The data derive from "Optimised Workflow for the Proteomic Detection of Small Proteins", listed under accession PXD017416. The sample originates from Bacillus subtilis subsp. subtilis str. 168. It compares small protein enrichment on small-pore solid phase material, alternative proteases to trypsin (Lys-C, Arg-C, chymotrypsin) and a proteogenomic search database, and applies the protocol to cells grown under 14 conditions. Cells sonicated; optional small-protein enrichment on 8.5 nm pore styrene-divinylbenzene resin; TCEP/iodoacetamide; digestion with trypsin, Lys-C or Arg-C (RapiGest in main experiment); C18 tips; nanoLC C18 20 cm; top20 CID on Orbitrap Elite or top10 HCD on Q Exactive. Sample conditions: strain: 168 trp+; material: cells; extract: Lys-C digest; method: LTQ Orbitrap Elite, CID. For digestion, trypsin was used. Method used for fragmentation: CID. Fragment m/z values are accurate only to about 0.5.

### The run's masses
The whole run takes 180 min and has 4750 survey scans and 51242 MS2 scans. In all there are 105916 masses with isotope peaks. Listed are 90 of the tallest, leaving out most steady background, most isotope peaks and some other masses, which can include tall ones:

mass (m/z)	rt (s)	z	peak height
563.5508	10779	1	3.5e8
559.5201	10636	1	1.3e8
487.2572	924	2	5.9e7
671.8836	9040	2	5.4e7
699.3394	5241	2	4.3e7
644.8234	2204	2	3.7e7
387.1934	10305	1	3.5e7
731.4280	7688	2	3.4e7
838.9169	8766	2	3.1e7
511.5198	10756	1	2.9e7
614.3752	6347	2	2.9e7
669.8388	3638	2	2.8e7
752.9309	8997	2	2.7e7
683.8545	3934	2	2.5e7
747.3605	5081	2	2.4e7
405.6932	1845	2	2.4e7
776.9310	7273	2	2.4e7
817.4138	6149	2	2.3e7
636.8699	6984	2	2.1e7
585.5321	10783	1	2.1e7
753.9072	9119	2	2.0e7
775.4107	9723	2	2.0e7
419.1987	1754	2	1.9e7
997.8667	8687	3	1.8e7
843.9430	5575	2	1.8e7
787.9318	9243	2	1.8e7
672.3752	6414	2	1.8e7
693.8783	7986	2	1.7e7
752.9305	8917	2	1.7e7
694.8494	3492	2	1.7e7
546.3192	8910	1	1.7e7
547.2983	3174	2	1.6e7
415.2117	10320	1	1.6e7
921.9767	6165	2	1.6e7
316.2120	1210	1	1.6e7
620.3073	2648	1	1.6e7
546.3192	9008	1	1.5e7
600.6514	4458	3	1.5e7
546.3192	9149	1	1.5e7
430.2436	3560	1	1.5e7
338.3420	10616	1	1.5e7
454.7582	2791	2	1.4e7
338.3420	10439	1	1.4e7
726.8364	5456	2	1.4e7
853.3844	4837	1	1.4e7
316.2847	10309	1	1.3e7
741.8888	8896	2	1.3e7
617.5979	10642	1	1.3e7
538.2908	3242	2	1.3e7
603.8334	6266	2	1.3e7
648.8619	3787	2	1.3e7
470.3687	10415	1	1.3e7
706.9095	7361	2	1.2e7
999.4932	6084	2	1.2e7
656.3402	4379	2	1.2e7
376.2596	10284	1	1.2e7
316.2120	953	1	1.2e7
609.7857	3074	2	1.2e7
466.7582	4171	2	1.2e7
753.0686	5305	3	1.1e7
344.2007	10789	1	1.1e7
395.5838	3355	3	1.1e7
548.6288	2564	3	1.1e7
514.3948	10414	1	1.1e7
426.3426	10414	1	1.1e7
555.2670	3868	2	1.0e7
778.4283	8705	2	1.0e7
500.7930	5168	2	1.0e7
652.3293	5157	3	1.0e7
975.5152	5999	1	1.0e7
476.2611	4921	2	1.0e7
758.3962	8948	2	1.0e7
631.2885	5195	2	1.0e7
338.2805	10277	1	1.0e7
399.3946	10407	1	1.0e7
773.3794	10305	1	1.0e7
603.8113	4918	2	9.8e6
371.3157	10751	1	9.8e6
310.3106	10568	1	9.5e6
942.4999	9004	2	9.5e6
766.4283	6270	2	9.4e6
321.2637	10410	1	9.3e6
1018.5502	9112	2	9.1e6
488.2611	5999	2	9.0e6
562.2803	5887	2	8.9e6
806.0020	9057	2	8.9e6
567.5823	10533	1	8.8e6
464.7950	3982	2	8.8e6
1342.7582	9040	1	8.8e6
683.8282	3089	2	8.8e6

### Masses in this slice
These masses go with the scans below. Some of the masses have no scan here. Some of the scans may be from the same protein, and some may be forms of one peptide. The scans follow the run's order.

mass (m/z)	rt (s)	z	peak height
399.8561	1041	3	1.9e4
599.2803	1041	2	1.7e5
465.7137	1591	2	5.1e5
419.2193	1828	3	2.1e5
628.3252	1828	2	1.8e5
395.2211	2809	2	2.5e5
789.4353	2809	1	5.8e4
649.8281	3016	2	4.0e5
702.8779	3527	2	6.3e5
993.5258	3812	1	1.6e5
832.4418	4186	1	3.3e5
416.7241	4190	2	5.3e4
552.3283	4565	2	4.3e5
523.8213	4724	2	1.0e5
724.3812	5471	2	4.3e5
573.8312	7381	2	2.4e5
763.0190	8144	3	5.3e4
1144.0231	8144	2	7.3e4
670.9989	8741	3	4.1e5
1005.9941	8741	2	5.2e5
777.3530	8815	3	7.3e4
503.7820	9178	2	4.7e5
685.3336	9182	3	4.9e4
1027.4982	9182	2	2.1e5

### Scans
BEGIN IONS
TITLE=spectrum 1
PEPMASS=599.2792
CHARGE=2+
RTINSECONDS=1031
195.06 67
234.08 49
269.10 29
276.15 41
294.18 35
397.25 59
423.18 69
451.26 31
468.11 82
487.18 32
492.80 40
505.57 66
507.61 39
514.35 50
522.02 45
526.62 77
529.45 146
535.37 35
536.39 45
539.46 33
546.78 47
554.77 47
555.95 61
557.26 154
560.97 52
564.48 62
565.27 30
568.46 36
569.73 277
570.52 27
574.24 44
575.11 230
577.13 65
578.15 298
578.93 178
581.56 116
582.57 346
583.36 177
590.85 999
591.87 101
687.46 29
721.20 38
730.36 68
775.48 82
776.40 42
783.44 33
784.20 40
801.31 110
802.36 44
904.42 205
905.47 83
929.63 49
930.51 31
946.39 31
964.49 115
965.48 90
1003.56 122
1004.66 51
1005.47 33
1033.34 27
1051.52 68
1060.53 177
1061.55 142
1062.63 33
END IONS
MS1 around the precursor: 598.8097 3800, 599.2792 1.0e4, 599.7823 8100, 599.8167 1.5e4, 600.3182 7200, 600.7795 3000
Interpretation: HGVEGSYAYSK (0.99)
Peak labels: {"234.08": "y2", "397.25": "y3", "775.48": "y7", "904.42": "y8", "1003.56": "y9", "1060.53": "y10", "195.06": "b2", "294.18": "b3", "423.18": "b4", "730.36": "b7", "801.31": "b8", "964.49": "b9", "1051.52": "b10", "451.26": "y4-NH3", "276.15": "b3-H2O", "783.44": "b8-H2O", "946.39": "b9-H2O", "776.40": "y7 iso1", "802.36": "b8 iso1", "905.47": "y8 iso1", "965.48": "b9 iso1", "1004.66": "y9 iso1", "1061.55": "y10 iso1"}

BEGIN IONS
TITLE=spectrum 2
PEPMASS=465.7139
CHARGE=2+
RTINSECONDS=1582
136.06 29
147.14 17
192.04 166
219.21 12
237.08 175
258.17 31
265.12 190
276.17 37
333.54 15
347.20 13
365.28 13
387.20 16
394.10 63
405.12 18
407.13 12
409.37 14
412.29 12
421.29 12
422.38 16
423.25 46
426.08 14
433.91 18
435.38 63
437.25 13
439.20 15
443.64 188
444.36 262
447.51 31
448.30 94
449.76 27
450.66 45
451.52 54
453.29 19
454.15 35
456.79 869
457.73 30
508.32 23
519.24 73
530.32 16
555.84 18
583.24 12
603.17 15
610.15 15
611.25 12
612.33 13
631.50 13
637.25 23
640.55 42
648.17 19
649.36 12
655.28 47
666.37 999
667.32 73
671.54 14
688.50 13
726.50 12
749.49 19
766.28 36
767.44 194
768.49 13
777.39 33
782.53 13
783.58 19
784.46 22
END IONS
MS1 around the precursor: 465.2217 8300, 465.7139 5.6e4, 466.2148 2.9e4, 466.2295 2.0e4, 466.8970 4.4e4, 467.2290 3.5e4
Interpretation: YTFNEEK (0.99)
Peak labels: {"276.17": "y2", "519.24": "y4", "666.37": "y5", "767.44": "y6", "265.12": "b2", "655.28": "b5", "784.46": "b6", "258.17": "y2-H2O", "394.10": "b3-H2O", "508.32": "b4-H2O", "637.25": "b5-H2O", "766.28": "b6-H2O", "237.08": "a2", "456.79": "prec-H2O^2+", "667.32": "y5 iso1", "768.49": "y6 iso1"}

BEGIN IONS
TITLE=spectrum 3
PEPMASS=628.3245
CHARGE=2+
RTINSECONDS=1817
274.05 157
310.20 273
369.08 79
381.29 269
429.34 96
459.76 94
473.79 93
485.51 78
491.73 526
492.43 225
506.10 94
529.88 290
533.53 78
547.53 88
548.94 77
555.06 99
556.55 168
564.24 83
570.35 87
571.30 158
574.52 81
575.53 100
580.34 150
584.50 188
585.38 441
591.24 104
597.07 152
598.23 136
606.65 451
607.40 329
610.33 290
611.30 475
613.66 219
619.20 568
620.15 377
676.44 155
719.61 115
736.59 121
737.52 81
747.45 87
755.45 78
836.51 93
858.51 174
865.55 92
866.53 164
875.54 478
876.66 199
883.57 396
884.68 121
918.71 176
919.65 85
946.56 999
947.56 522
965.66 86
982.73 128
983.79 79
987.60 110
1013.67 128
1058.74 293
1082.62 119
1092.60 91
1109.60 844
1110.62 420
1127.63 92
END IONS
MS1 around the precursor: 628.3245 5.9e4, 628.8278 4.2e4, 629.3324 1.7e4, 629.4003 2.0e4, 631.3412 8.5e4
Interpretation: SGEVFRAQAYK (0.99)
Peak labels: {"310.20": "y2", "381.29": "y3", "580.34": "y5", "736.59": "y6", "369.08": "y6^2+", "883.57": "y7", "982.73": "y8", "491.73": "y8^2+", "556.55": "y9^2+", "274.05": "b3", "676.44": "b6", "747.45": "b7", "875.54": "b8", "946.56": "b9", "1109.60": "b10", "866.53": "y7-NH3", "858.51": "b8-NH3", "1092.60": "b10-NH3", "619.20": "prec-H2O^2+", "876.66": "b8 iso1", "884.68": "y7 iso1", "947.56": "b9 iso1", "983.79": "y8 iso1", "1110.62": "b10 iso1"}

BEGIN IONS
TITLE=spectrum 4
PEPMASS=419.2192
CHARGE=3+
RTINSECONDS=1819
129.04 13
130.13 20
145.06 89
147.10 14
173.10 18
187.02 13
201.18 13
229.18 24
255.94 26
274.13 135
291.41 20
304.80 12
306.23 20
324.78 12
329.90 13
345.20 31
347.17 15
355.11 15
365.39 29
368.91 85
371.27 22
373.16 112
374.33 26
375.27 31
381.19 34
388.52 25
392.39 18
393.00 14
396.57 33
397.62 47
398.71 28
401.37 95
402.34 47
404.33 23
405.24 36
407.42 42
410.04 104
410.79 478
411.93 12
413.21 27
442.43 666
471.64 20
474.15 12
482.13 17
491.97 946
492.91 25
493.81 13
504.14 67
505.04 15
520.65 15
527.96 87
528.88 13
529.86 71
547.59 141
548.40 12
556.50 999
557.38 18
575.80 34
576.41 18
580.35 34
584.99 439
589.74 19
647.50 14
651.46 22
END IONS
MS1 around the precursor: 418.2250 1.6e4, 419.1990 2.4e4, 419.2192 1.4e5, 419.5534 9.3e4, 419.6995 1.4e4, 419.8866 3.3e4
The same neutral mass as scan 3, at another charge and at about the same time. The peaks in common include that scan's b3, y3, y5, y6^2+, y8^2+ and y9^2+.
Interpretation: SGEVFRAQAYK (0.99)
Peak labels: {"381.19": "y3", "580.35": "y5", "368.91": "y6^2+", "442.43": "y7^2+", "491.97": "y8^2+", "556.50": "y9^2+", "584.99": "y10^2+", "145.06": "b2", "274.13": "b3", "373.16": "b4", "130.13": "y1-NH3", "345.20": "a4"}

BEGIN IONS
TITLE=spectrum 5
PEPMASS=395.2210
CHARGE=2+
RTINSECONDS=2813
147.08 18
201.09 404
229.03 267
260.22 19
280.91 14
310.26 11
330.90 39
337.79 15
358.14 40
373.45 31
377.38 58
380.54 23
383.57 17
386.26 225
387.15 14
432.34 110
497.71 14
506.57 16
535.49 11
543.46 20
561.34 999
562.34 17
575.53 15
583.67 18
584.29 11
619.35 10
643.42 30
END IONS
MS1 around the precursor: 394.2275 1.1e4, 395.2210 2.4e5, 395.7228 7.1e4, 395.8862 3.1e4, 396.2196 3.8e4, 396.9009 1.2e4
Interpretation: DIETALK (0.98)
Peak labels: {"260.22": "y2", "432.34": "y4", "561.34": "y5", "229.03": "b2", "358.14": "b3", "643.42": "b6", "201.09": "a2", "386.26": "prec-H2O^2+", "562.34": "y5 iso1"}

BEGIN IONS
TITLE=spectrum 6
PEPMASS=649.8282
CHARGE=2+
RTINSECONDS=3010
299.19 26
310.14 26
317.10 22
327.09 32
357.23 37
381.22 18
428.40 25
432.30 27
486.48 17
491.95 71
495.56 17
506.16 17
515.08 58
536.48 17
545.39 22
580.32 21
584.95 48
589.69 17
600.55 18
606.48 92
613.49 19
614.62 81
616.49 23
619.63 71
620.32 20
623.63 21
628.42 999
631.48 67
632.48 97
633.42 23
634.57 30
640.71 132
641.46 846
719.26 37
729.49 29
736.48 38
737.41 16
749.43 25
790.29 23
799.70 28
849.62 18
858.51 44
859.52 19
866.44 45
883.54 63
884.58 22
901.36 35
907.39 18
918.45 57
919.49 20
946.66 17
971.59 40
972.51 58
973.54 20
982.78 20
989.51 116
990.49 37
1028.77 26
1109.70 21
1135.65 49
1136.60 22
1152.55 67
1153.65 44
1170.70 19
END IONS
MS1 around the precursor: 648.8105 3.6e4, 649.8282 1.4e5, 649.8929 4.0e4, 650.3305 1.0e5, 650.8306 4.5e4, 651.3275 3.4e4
Compared with scan 4, this peptide measures about 43.01 Da heavier. Recurring here: scan 4's y3, y5 and y10^2+. Shifted by that mass: that scan's b3 to 317.10.
Interpretation: [+43.0058]-SGEVFRAQAYK (0.80) / none of these (0.20)
Peak labels: {"310.14": "y2", "381.22": "y3", "580.32": "y5", "736.48": "y6", "883.54": "y7", "584.95": "y10^2+", "317.10": "b3", "918.45": "b8", "989.51": "b9", "1152.55": "b10", "866.44": "y7-NH3", "299.19": "b3-H2O", "901.36": "b8-NH3", "972.51": "b9-NH3", "640.71": "prec-H2O^2+", "737.41": "y6 iso1", "884.58": "y7 iso1", "919.49": "b8 iso1", "973.54": "b9-NH3 iso1", "990.49": "b9 iso1", "1153.65": "b10 iso1"}

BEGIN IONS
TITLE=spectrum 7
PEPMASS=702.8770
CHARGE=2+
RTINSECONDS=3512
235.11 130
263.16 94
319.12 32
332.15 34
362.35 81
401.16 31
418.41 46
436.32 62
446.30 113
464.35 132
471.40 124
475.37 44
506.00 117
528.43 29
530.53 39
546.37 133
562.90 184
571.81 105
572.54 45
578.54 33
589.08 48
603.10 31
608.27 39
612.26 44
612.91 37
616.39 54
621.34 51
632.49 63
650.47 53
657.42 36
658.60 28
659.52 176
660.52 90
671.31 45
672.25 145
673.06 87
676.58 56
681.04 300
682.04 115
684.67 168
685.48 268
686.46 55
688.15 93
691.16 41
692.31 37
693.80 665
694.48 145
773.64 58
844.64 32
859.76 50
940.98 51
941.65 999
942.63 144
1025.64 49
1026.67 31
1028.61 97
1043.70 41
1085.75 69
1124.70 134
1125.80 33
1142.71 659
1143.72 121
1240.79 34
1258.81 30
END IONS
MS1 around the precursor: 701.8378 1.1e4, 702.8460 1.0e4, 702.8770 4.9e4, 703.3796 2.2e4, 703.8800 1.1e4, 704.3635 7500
Interpretation: YVGGSPANIAIGSAK (0.99)
Peak labels: {"362.35": "y4", "475.37": "y5", "546.37": "y6", "659.52": "y7", "773.64": "y8", "844.64": "y9", "941.65": "y10", "471.40": "y10^2+", "1028.61": "y11", "1085.75": "y12", "1142.71": "y13", "571.81": "y13^2+", "263.16": "b2", "464.35": "b5", "632.49": "b7", "1043.70": "b11", "1258.81": "b14", "528.43": "y6-H2O", "506.00": "y11-H2O^2+", "1124.70": "y13-H2O", "562.90": "y13-H2O^2+", "446.30": "b5-H2O", "1025.64": "b11-H2O", "1240.79": "b14-H2O", "235.11": "a2", "436.32": "a5", "693.80": "prec-H2O^2+", "660.52": "y7 iso1", "942.63": "y10 iso1", "1125.80": "y13-H2O iso1", "1143.72": "y13 iso1"}

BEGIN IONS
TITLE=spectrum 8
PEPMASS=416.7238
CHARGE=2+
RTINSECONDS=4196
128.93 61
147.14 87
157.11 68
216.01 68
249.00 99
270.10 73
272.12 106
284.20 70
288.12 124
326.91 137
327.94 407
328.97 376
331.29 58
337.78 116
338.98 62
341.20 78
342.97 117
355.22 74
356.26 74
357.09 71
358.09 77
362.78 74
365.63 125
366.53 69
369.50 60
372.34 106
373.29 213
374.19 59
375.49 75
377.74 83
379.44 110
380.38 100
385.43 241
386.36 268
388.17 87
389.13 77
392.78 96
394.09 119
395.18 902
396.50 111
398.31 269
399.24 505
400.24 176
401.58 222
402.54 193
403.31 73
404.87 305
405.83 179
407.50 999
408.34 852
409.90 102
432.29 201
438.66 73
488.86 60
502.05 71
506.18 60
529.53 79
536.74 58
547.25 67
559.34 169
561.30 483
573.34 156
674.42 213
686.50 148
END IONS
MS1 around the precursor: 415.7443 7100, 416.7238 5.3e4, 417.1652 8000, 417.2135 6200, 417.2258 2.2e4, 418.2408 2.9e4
Relative to scan 5, the neutral mass is about 43.01 Da heavier. The peaks in common include scan 5's y4 and y5. Shifted by that mass: that scan's b2 to 272.12, b6 to 686.50.
Interpretation: [+43.0058]-DIETALK (0.85) / none of these (0.15)
Peak labels: {"147.14": "y1", "331.29": "y3", "432.29": "y4", "561.30": "y5", "674.42": "y6", "337.78": "y6^2+", "272.12": "b2", "573.34": "b5", "686.50": "b6", "373.29": "a3", "407.50": "prec-H2O^2+"}

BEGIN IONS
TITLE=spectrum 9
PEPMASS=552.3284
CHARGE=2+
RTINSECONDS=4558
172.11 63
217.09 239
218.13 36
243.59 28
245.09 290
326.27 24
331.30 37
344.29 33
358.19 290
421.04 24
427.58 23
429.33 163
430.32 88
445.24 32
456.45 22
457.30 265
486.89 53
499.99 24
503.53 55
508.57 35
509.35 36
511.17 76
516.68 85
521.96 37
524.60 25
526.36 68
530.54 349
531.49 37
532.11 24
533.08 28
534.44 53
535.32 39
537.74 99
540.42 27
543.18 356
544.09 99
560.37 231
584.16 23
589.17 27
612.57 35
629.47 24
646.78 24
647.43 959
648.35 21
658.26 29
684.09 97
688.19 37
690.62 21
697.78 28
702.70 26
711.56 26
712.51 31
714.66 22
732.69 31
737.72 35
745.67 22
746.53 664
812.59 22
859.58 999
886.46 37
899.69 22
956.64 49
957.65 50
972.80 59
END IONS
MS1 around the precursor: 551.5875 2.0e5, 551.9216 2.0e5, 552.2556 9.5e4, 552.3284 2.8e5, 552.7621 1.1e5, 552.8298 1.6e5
Interpretation: MLLVSGTALAK (0.99)
Peak labels: {"331.30": "y3", "560.37": "y6", "647.43": "y7", "746.53": "y8", "859.58": "y9", "972.80": "y10", "245.09": "b2", "358.19": "b3", "457.30": "b4", "886.46": "b9", "957.65": "b10", "629.47": "y7-H2O", "526.36": "b5-H2O", "217.09": "a2", "429.33": "a4", "543.18": "prec-H2O^2+", "648.35": "y7 iso1"}

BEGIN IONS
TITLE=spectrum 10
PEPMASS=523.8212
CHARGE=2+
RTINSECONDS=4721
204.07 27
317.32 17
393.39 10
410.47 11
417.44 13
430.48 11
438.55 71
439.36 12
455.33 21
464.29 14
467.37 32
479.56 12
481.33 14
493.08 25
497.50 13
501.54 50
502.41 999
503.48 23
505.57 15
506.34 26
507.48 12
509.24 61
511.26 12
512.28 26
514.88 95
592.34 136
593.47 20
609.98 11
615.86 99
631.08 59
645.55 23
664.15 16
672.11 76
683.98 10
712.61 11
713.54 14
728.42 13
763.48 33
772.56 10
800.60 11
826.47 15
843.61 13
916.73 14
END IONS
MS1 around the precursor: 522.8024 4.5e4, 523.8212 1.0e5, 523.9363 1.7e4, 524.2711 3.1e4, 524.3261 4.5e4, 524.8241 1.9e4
Interpretation: LGLK[+43.0058]AGFIGK (0.85) / none of these (0.15)
Peak labels: {"204.07": "y2", "592.34": "y6", "763.48": "y7", "467.37": "y9^2+", "455.33": "b4", "509.24": "b5-NH3", "514.88": "prec-H2O^2+", "593.47": "y6 iso1"}

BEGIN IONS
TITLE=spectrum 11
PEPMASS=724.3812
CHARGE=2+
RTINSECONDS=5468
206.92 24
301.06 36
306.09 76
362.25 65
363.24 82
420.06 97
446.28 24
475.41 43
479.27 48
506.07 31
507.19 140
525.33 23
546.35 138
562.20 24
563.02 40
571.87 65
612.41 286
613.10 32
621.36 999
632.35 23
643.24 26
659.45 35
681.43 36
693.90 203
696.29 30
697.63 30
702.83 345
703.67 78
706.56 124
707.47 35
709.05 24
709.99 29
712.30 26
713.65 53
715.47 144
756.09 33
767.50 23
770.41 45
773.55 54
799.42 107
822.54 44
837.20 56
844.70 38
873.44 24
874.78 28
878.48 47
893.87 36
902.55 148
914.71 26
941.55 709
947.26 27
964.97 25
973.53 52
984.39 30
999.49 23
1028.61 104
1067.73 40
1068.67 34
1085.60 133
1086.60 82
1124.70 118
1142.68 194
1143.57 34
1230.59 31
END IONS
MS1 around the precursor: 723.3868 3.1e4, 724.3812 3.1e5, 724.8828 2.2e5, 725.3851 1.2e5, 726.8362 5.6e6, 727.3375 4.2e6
Relative to scan 7, this peptide measures about 43.01 Da heavier. The peaks in common include that scan's y6, y7, y8, y10, y11, y12, y13 and y13^2+. Shifted by that mass: scan 7's b2 to 306.09, b5 to 507.19, b11 to 1086.60.
Interpretation: [+43.0058]-YVGGSPANIAIGSAK (0.85) / none of these (0.15)
Peak labels: {"362.25": "y4", "475.41": "y5", "546.35": "y6", "659.45": "y7", "773.55": "y8", "941.55": "y10", "1028.61": "y11", "1085.60": "y12", "1142.68": "y13", "571.87": "y13^2+", "621.36": "y14^2+", "306.09": "b2", "363.24": "b3", "420.06": "b4", "507.19": "b5", "902.55": "b9", "973.53": "b10", "1086.60": "b11", "1143.57": "b12", "1230.59": "b13", "1124.70": "y13-H2O", "612.41": "y14-H2O^2+", "479.27": "a5", "715.47": "prec-H2O^2+"}

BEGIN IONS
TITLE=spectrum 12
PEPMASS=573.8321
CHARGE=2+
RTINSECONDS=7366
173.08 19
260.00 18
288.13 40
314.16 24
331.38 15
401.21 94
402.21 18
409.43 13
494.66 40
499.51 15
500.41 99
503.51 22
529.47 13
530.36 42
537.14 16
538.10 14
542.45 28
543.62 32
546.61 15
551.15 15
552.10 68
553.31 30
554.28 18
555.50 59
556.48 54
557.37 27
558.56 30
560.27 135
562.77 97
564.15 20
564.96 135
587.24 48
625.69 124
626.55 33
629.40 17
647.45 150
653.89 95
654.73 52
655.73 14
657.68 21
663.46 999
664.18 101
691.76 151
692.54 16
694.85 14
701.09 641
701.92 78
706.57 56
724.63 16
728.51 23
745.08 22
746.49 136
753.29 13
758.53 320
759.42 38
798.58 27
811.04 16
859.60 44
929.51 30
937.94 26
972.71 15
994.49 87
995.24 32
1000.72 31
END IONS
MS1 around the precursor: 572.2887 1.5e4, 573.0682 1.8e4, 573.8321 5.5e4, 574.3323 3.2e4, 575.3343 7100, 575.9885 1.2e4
Relative to scan 9, the neutral mass is about 43.01 Da heavier. The peaks in common include that scan's y6, y7, y8 and y9. Moved by the same mass: that scan's b2 to 288.13, b3 to 401.21, b4 to 500.41, b9 to 929.51, b10 to 1000.72.
Interpretation: [+43.0058]-MLLVSGTALAK (0.85) / none of these (0.15)
Peak labels: {"503.51": "y5", "560.27": "y6", "647.45": "y7", "746.49": "y8", "859.60": "y9", "288.13": "b2", "401.21": "b3", "500.41": "b4", "587.24": "b5", "929.51": "b9", "1000.72": "b10", "314.16": "y3-NH3", "542.45": "y6-H2O", "728.51": "y8-H2O", "798.58": "b8-H2O", "564.96": "prec-H2O^2+"}

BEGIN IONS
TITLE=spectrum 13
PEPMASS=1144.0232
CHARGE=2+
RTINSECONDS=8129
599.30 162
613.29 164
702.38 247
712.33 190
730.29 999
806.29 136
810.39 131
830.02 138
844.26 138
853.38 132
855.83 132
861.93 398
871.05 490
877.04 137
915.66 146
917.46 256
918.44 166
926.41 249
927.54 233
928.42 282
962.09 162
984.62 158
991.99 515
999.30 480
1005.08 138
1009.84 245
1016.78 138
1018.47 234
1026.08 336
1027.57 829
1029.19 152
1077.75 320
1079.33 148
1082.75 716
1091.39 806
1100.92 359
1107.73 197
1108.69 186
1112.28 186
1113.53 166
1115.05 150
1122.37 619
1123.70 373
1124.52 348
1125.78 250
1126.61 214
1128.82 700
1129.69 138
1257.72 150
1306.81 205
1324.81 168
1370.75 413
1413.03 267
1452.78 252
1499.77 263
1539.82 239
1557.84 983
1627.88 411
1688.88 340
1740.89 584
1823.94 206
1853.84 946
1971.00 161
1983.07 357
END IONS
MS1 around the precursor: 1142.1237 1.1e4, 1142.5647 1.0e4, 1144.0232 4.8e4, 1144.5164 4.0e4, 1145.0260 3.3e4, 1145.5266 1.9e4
Interpretation: HSSSEAMPTAEEIEQLIEAQS (0.99)
Peak labels: {"917.46": "y8", "1557.84": "y14", "1688.88": "y15", "599.30": "b6", "730.29": "b7", "928.42": "b9", "999.30": "b10", "1257.72": "b12", "1370.75": "b13", "1499.77": "b14", "1627.88": "b15", "1740.89": "b16", "871.05": "b16^2+", "1853.84": "b17", "1983.07": "b18", "991.99": "b18^2+", "1027.57": "b19^2+", "1539.82": "y14-H2O", "712.33": "b7-H2O", "702.38": "a7", "918.44": "y8 iso1"}

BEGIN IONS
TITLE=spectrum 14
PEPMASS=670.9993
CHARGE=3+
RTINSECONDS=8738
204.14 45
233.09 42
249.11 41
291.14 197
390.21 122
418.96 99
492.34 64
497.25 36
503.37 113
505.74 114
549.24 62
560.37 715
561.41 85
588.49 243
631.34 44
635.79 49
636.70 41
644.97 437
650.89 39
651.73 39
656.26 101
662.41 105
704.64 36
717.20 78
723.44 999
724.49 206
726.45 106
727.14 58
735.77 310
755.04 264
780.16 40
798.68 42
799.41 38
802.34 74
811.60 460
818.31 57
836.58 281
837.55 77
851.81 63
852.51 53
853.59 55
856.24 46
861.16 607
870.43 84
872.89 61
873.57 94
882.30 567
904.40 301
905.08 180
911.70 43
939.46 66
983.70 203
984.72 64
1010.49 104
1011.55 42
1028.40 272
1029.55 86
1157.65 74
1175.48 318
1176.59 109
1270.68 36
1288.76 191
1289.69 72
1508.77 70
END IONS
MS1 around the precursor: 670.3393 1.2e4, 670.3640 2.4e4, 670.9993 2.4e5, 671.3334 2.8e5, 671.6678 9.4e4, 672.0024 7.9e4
Interpretation: TFGAGDSYASAFIYGLVSGK (0.99)
Peak labels: {"204.14": "y2", "291.14": "y3", "390.21": "y4", "503.37": "y5", "560.37": "y6", "723.44": "y7", "836.58": "y8", "418.96": "y8^2+", "983.70": "y9", "492.34": "y9^2+", "853.59": "y17^2+", "882.30": "y18^2+", "249.11": "b2", "549.24": "b6", "799.41": "b8", "870.43": "b9", "1028.40": "b11", "1175.48": "b12", "588.49": "b12^2+", "1288.76": "b13", "644.97": "b13^2+", "726.45": "b14^2+", "1508.77": "b15", "755.04": "b15^2+", "811.60": "b16^2+", "861.16": "b17^2+", "904.40": "b18^2+", "939.46": "b10-H2O", "1010.49": "b11-H2O", "505.74": "b11-H2O^2+", "1270.68": "b13-H2O", "635.79": "b13-H2O^2+", "802.34": "b16-H2O^2+", "561.41": "y6 iso1", "724.49": "y7 iso1", "837.55": "y8 iso1", "984.72": "y9 iso1", "1011.55": "b11-H2O iso1", "1029.55": "b11 iso1", "1176.59": "b12 iso1", "1289.69": "b13 iso1"}

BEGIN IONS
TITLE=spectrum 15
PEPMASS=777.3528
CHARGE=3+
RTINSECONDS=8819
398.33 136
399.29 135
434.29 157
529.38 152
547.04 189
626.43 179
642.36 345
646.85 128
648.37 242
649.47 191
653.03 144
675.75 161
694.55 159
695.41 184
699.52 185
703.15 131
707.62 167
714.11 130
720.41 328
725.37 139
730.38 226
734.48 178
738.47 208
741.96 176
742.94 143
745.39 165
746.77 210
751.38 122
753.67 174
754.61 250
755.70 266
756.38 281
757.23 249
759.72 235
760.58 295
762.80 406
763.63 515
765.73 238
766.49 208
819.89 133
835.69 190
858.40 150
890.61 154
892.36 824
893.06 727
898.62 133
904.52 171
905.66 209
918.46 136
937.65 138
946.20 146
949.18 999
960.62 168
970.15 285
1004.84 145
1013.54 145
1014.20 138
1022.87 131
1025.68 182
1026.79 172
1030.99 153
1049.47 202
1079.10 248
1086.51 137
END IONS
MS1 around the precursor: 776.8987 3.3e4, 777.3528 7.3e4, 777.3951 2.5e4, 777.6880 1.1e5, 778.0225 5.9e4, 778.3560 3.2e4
Interpretation: unassigned

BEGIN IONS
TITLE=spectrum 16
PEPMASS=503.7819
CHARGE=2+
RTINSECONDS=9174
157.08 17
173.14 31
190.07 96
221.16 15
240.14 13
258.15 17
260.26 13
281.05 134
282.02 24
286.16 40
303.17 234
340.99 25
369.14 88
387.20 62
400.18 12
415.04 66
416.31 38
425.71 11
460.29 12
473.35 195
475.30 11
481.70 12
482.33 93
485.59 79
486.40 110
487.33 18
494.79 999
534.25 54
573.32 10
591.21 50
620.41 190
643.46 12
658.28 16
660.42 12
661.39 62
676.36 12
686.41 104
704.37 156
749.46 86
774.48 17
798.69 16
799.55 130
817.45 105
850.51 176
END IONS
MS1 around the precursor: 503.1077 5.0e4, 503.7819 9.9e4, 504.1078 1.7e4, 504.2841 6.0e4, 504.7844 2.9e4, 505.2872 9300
Interpretation: not identified

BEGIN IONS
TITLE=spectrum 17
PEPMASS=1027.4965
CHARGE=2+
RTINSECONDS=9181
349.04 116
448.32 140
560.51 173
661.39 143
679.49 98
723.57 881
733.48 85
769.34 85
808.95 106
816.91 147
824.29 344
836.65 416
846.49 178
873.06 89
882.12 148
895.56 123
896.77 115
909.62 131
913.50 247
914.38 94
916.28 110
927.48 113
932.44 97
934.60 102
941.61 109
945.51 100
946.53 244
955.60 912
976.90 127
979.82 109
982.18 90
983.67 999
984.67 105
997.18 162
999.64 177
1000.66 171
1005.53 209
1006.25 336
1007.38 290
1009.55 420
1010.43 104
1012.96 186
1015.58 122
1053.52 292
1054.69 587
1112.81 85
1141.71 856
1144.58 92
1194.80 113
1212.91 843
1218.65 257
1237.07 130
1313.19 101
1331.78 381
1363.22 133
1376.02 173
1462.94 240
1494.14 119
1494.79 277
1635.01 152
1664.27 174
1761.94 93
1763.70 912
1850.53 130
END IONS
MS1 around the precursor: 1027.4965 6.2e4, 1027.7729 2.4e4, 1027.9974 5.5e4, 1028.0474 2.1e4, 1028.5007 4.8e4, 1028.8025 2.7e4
Relative to scan 14, this peptide measures about 43.00 Da heavier. The peaks in common include scan 14's y6, y7, y8, y9 and y18^2+. Shifted by that mass: scan 14's b9 to 913.50, b12 to 1218.65, b13 to 1331.78.
Interpretation: [+43.0058]-TFGAGDSYASAFIYGLVSGK (0.80) / none of these (0.20)
Peak labels: {"560.51": "y6", "723.57": "y7", "836.65": "y8", "983.67": "y9", "1054.69": "y10", "1141.71": "y11", "1212.91": "y12", "1462.94": "y14", "1635.01": "y16", "882.12": "y18^2+", "955.60": "y19^2+", "679.49": "b7", "913.50": "b9", "1218.65": "b12", "1331.78": "b13", "1494.79": "b14", "1194.80": "y12-H2O", "873.06": "y18-H2O^2+", "661.39": "b7-H2O", "895.56": "b9-H2O", "1053.52": "b11-H2O", "914.38": "b9 iso1", "984.67": "y9 iso1"}

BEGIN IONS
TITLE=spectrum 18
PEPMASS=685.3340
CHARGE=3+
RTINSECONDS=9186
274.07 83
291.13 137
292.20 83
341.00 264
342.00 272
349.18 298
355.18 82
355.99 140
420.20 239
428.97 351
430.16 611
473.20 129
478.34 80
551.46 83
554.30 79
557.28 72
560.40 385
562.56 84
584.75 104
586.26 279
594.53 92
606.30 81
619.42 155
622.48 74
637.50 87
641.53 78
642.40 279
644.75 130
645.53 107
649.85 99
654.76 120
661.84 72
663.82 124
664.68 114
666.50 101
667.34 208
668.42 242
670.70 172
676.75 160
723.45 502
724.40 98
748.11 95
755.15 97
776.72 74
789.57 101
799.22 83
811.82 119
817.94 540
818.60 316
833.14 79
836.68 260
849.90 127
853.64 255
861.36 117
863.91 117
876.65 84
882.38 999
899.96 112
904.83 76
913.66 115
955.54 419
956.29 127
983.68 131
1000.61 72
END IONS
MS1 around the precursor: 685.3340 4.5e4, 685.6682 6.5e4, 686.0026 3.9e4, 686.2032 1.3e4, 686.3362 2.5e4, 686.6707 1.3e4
Relative to scan 14, this peptide measures about 43.00 Da heavier. The peaks in common include scan 14's y3, y6, y7, y8, y9 and y17^2+. Shifted by that mass, divided by the ion's charge: that scan's b13^2+ to 666.50, b14^2+ to 748.11, b15^2+ to 776.72, b16^2+ to 833.14.
Interpretation: [+43.0058]-TFGAGDSYASAFIYGLVSGK (0.80) / none of these (0.20)
Peak labels: {"291.13": "y3", "560.40": "y6", "723.45": "y7", "836.68": "y8", "983.68": "y9", "789.57": "y15^2+", "817.94": "y16^2+", "853.64": "y17^2+", "955.54": "y19^2+", "349.18": "b3", "420.20": "b4", "1000.61": "b10", "666.50": "b13^2+", "748.11": "b14^2+", "776.72": "b15^2+", "833.14": "b16^2+", "882.38": "b17^2+ or y18^2+", "724.40": "y7 iso1"}

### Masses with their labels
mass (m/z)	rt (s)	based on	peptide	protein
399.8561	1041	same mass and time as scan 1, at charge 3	HGVEGSYAYSK	iolC
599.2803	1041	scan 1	HGVEGSYAYSK	iolC
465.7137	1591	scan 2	YTFNEEK	iolC
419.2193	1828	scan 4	SGEVFRAQAYK	iolC
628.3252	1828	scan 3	SGEVFRAQAYK	iolC
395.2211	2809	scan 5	DIETALK	iolC
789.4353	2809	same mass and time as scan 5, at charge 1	DIETALK	iolC
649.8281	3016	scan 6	[+43.0058]-SGEVFRAQAYK (uncertain)	iolC, if the peptide is right
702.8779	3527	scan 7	YVGGSPANIAIGSAK	iolC
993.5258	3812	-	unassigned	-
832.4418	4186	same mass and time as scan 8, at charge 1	[+43.0058]-DIETALK	iolC
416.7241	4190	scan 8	[+43.0058]-DIETALK	iolC
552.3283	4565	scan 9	MLLVSGTALAK	iolC
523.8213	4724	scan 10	LGLK[+43.0058]AGFIGK	iolC
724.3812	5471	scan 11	[+43.0058]-YVGGSPANIAIGSAK	iolC
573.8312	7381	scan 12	[+43.0058]-MLLVSGTALAK	iolC
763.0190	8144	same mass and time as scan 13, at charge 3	HSSSEAMPTAEEIEQLIEAQS	iolC
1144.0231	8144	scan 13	HSSSEAMPTAEEIEQLIEAQS	iolC
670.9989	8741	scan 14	TFGAGDSYASAFIYGLVSGK	iolC
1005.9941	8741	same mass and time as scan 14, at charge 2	TFGAGDSYASAFIYGLVSGK	iolC
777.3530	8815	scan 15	unassigned	-
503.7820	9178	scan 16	unassigned	-
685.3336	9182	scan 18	[+43.0058]-TFGAGDSYASAFIYGLVSGK (uncertain)	iolC, if the peptide is right
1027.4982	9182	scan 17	[+43.0058]-TFGAGDSYASAFIYGLVSGK (uncertain)	iolC, if the peptide is right

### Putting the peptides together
- Scans 1, 2, 3, 4, 5, 7, 8, 9, 10, 11, 12, 13 and 14: 9 peptides of 5-dehydro-2-deoxygluconokinase (iolC, P42414). These scans cover residues 3-9, 41-65, 140-150, 239-260, 266-292 and 305-325 of its 325 residues. Scans 6, 17 and 18 may belong here too.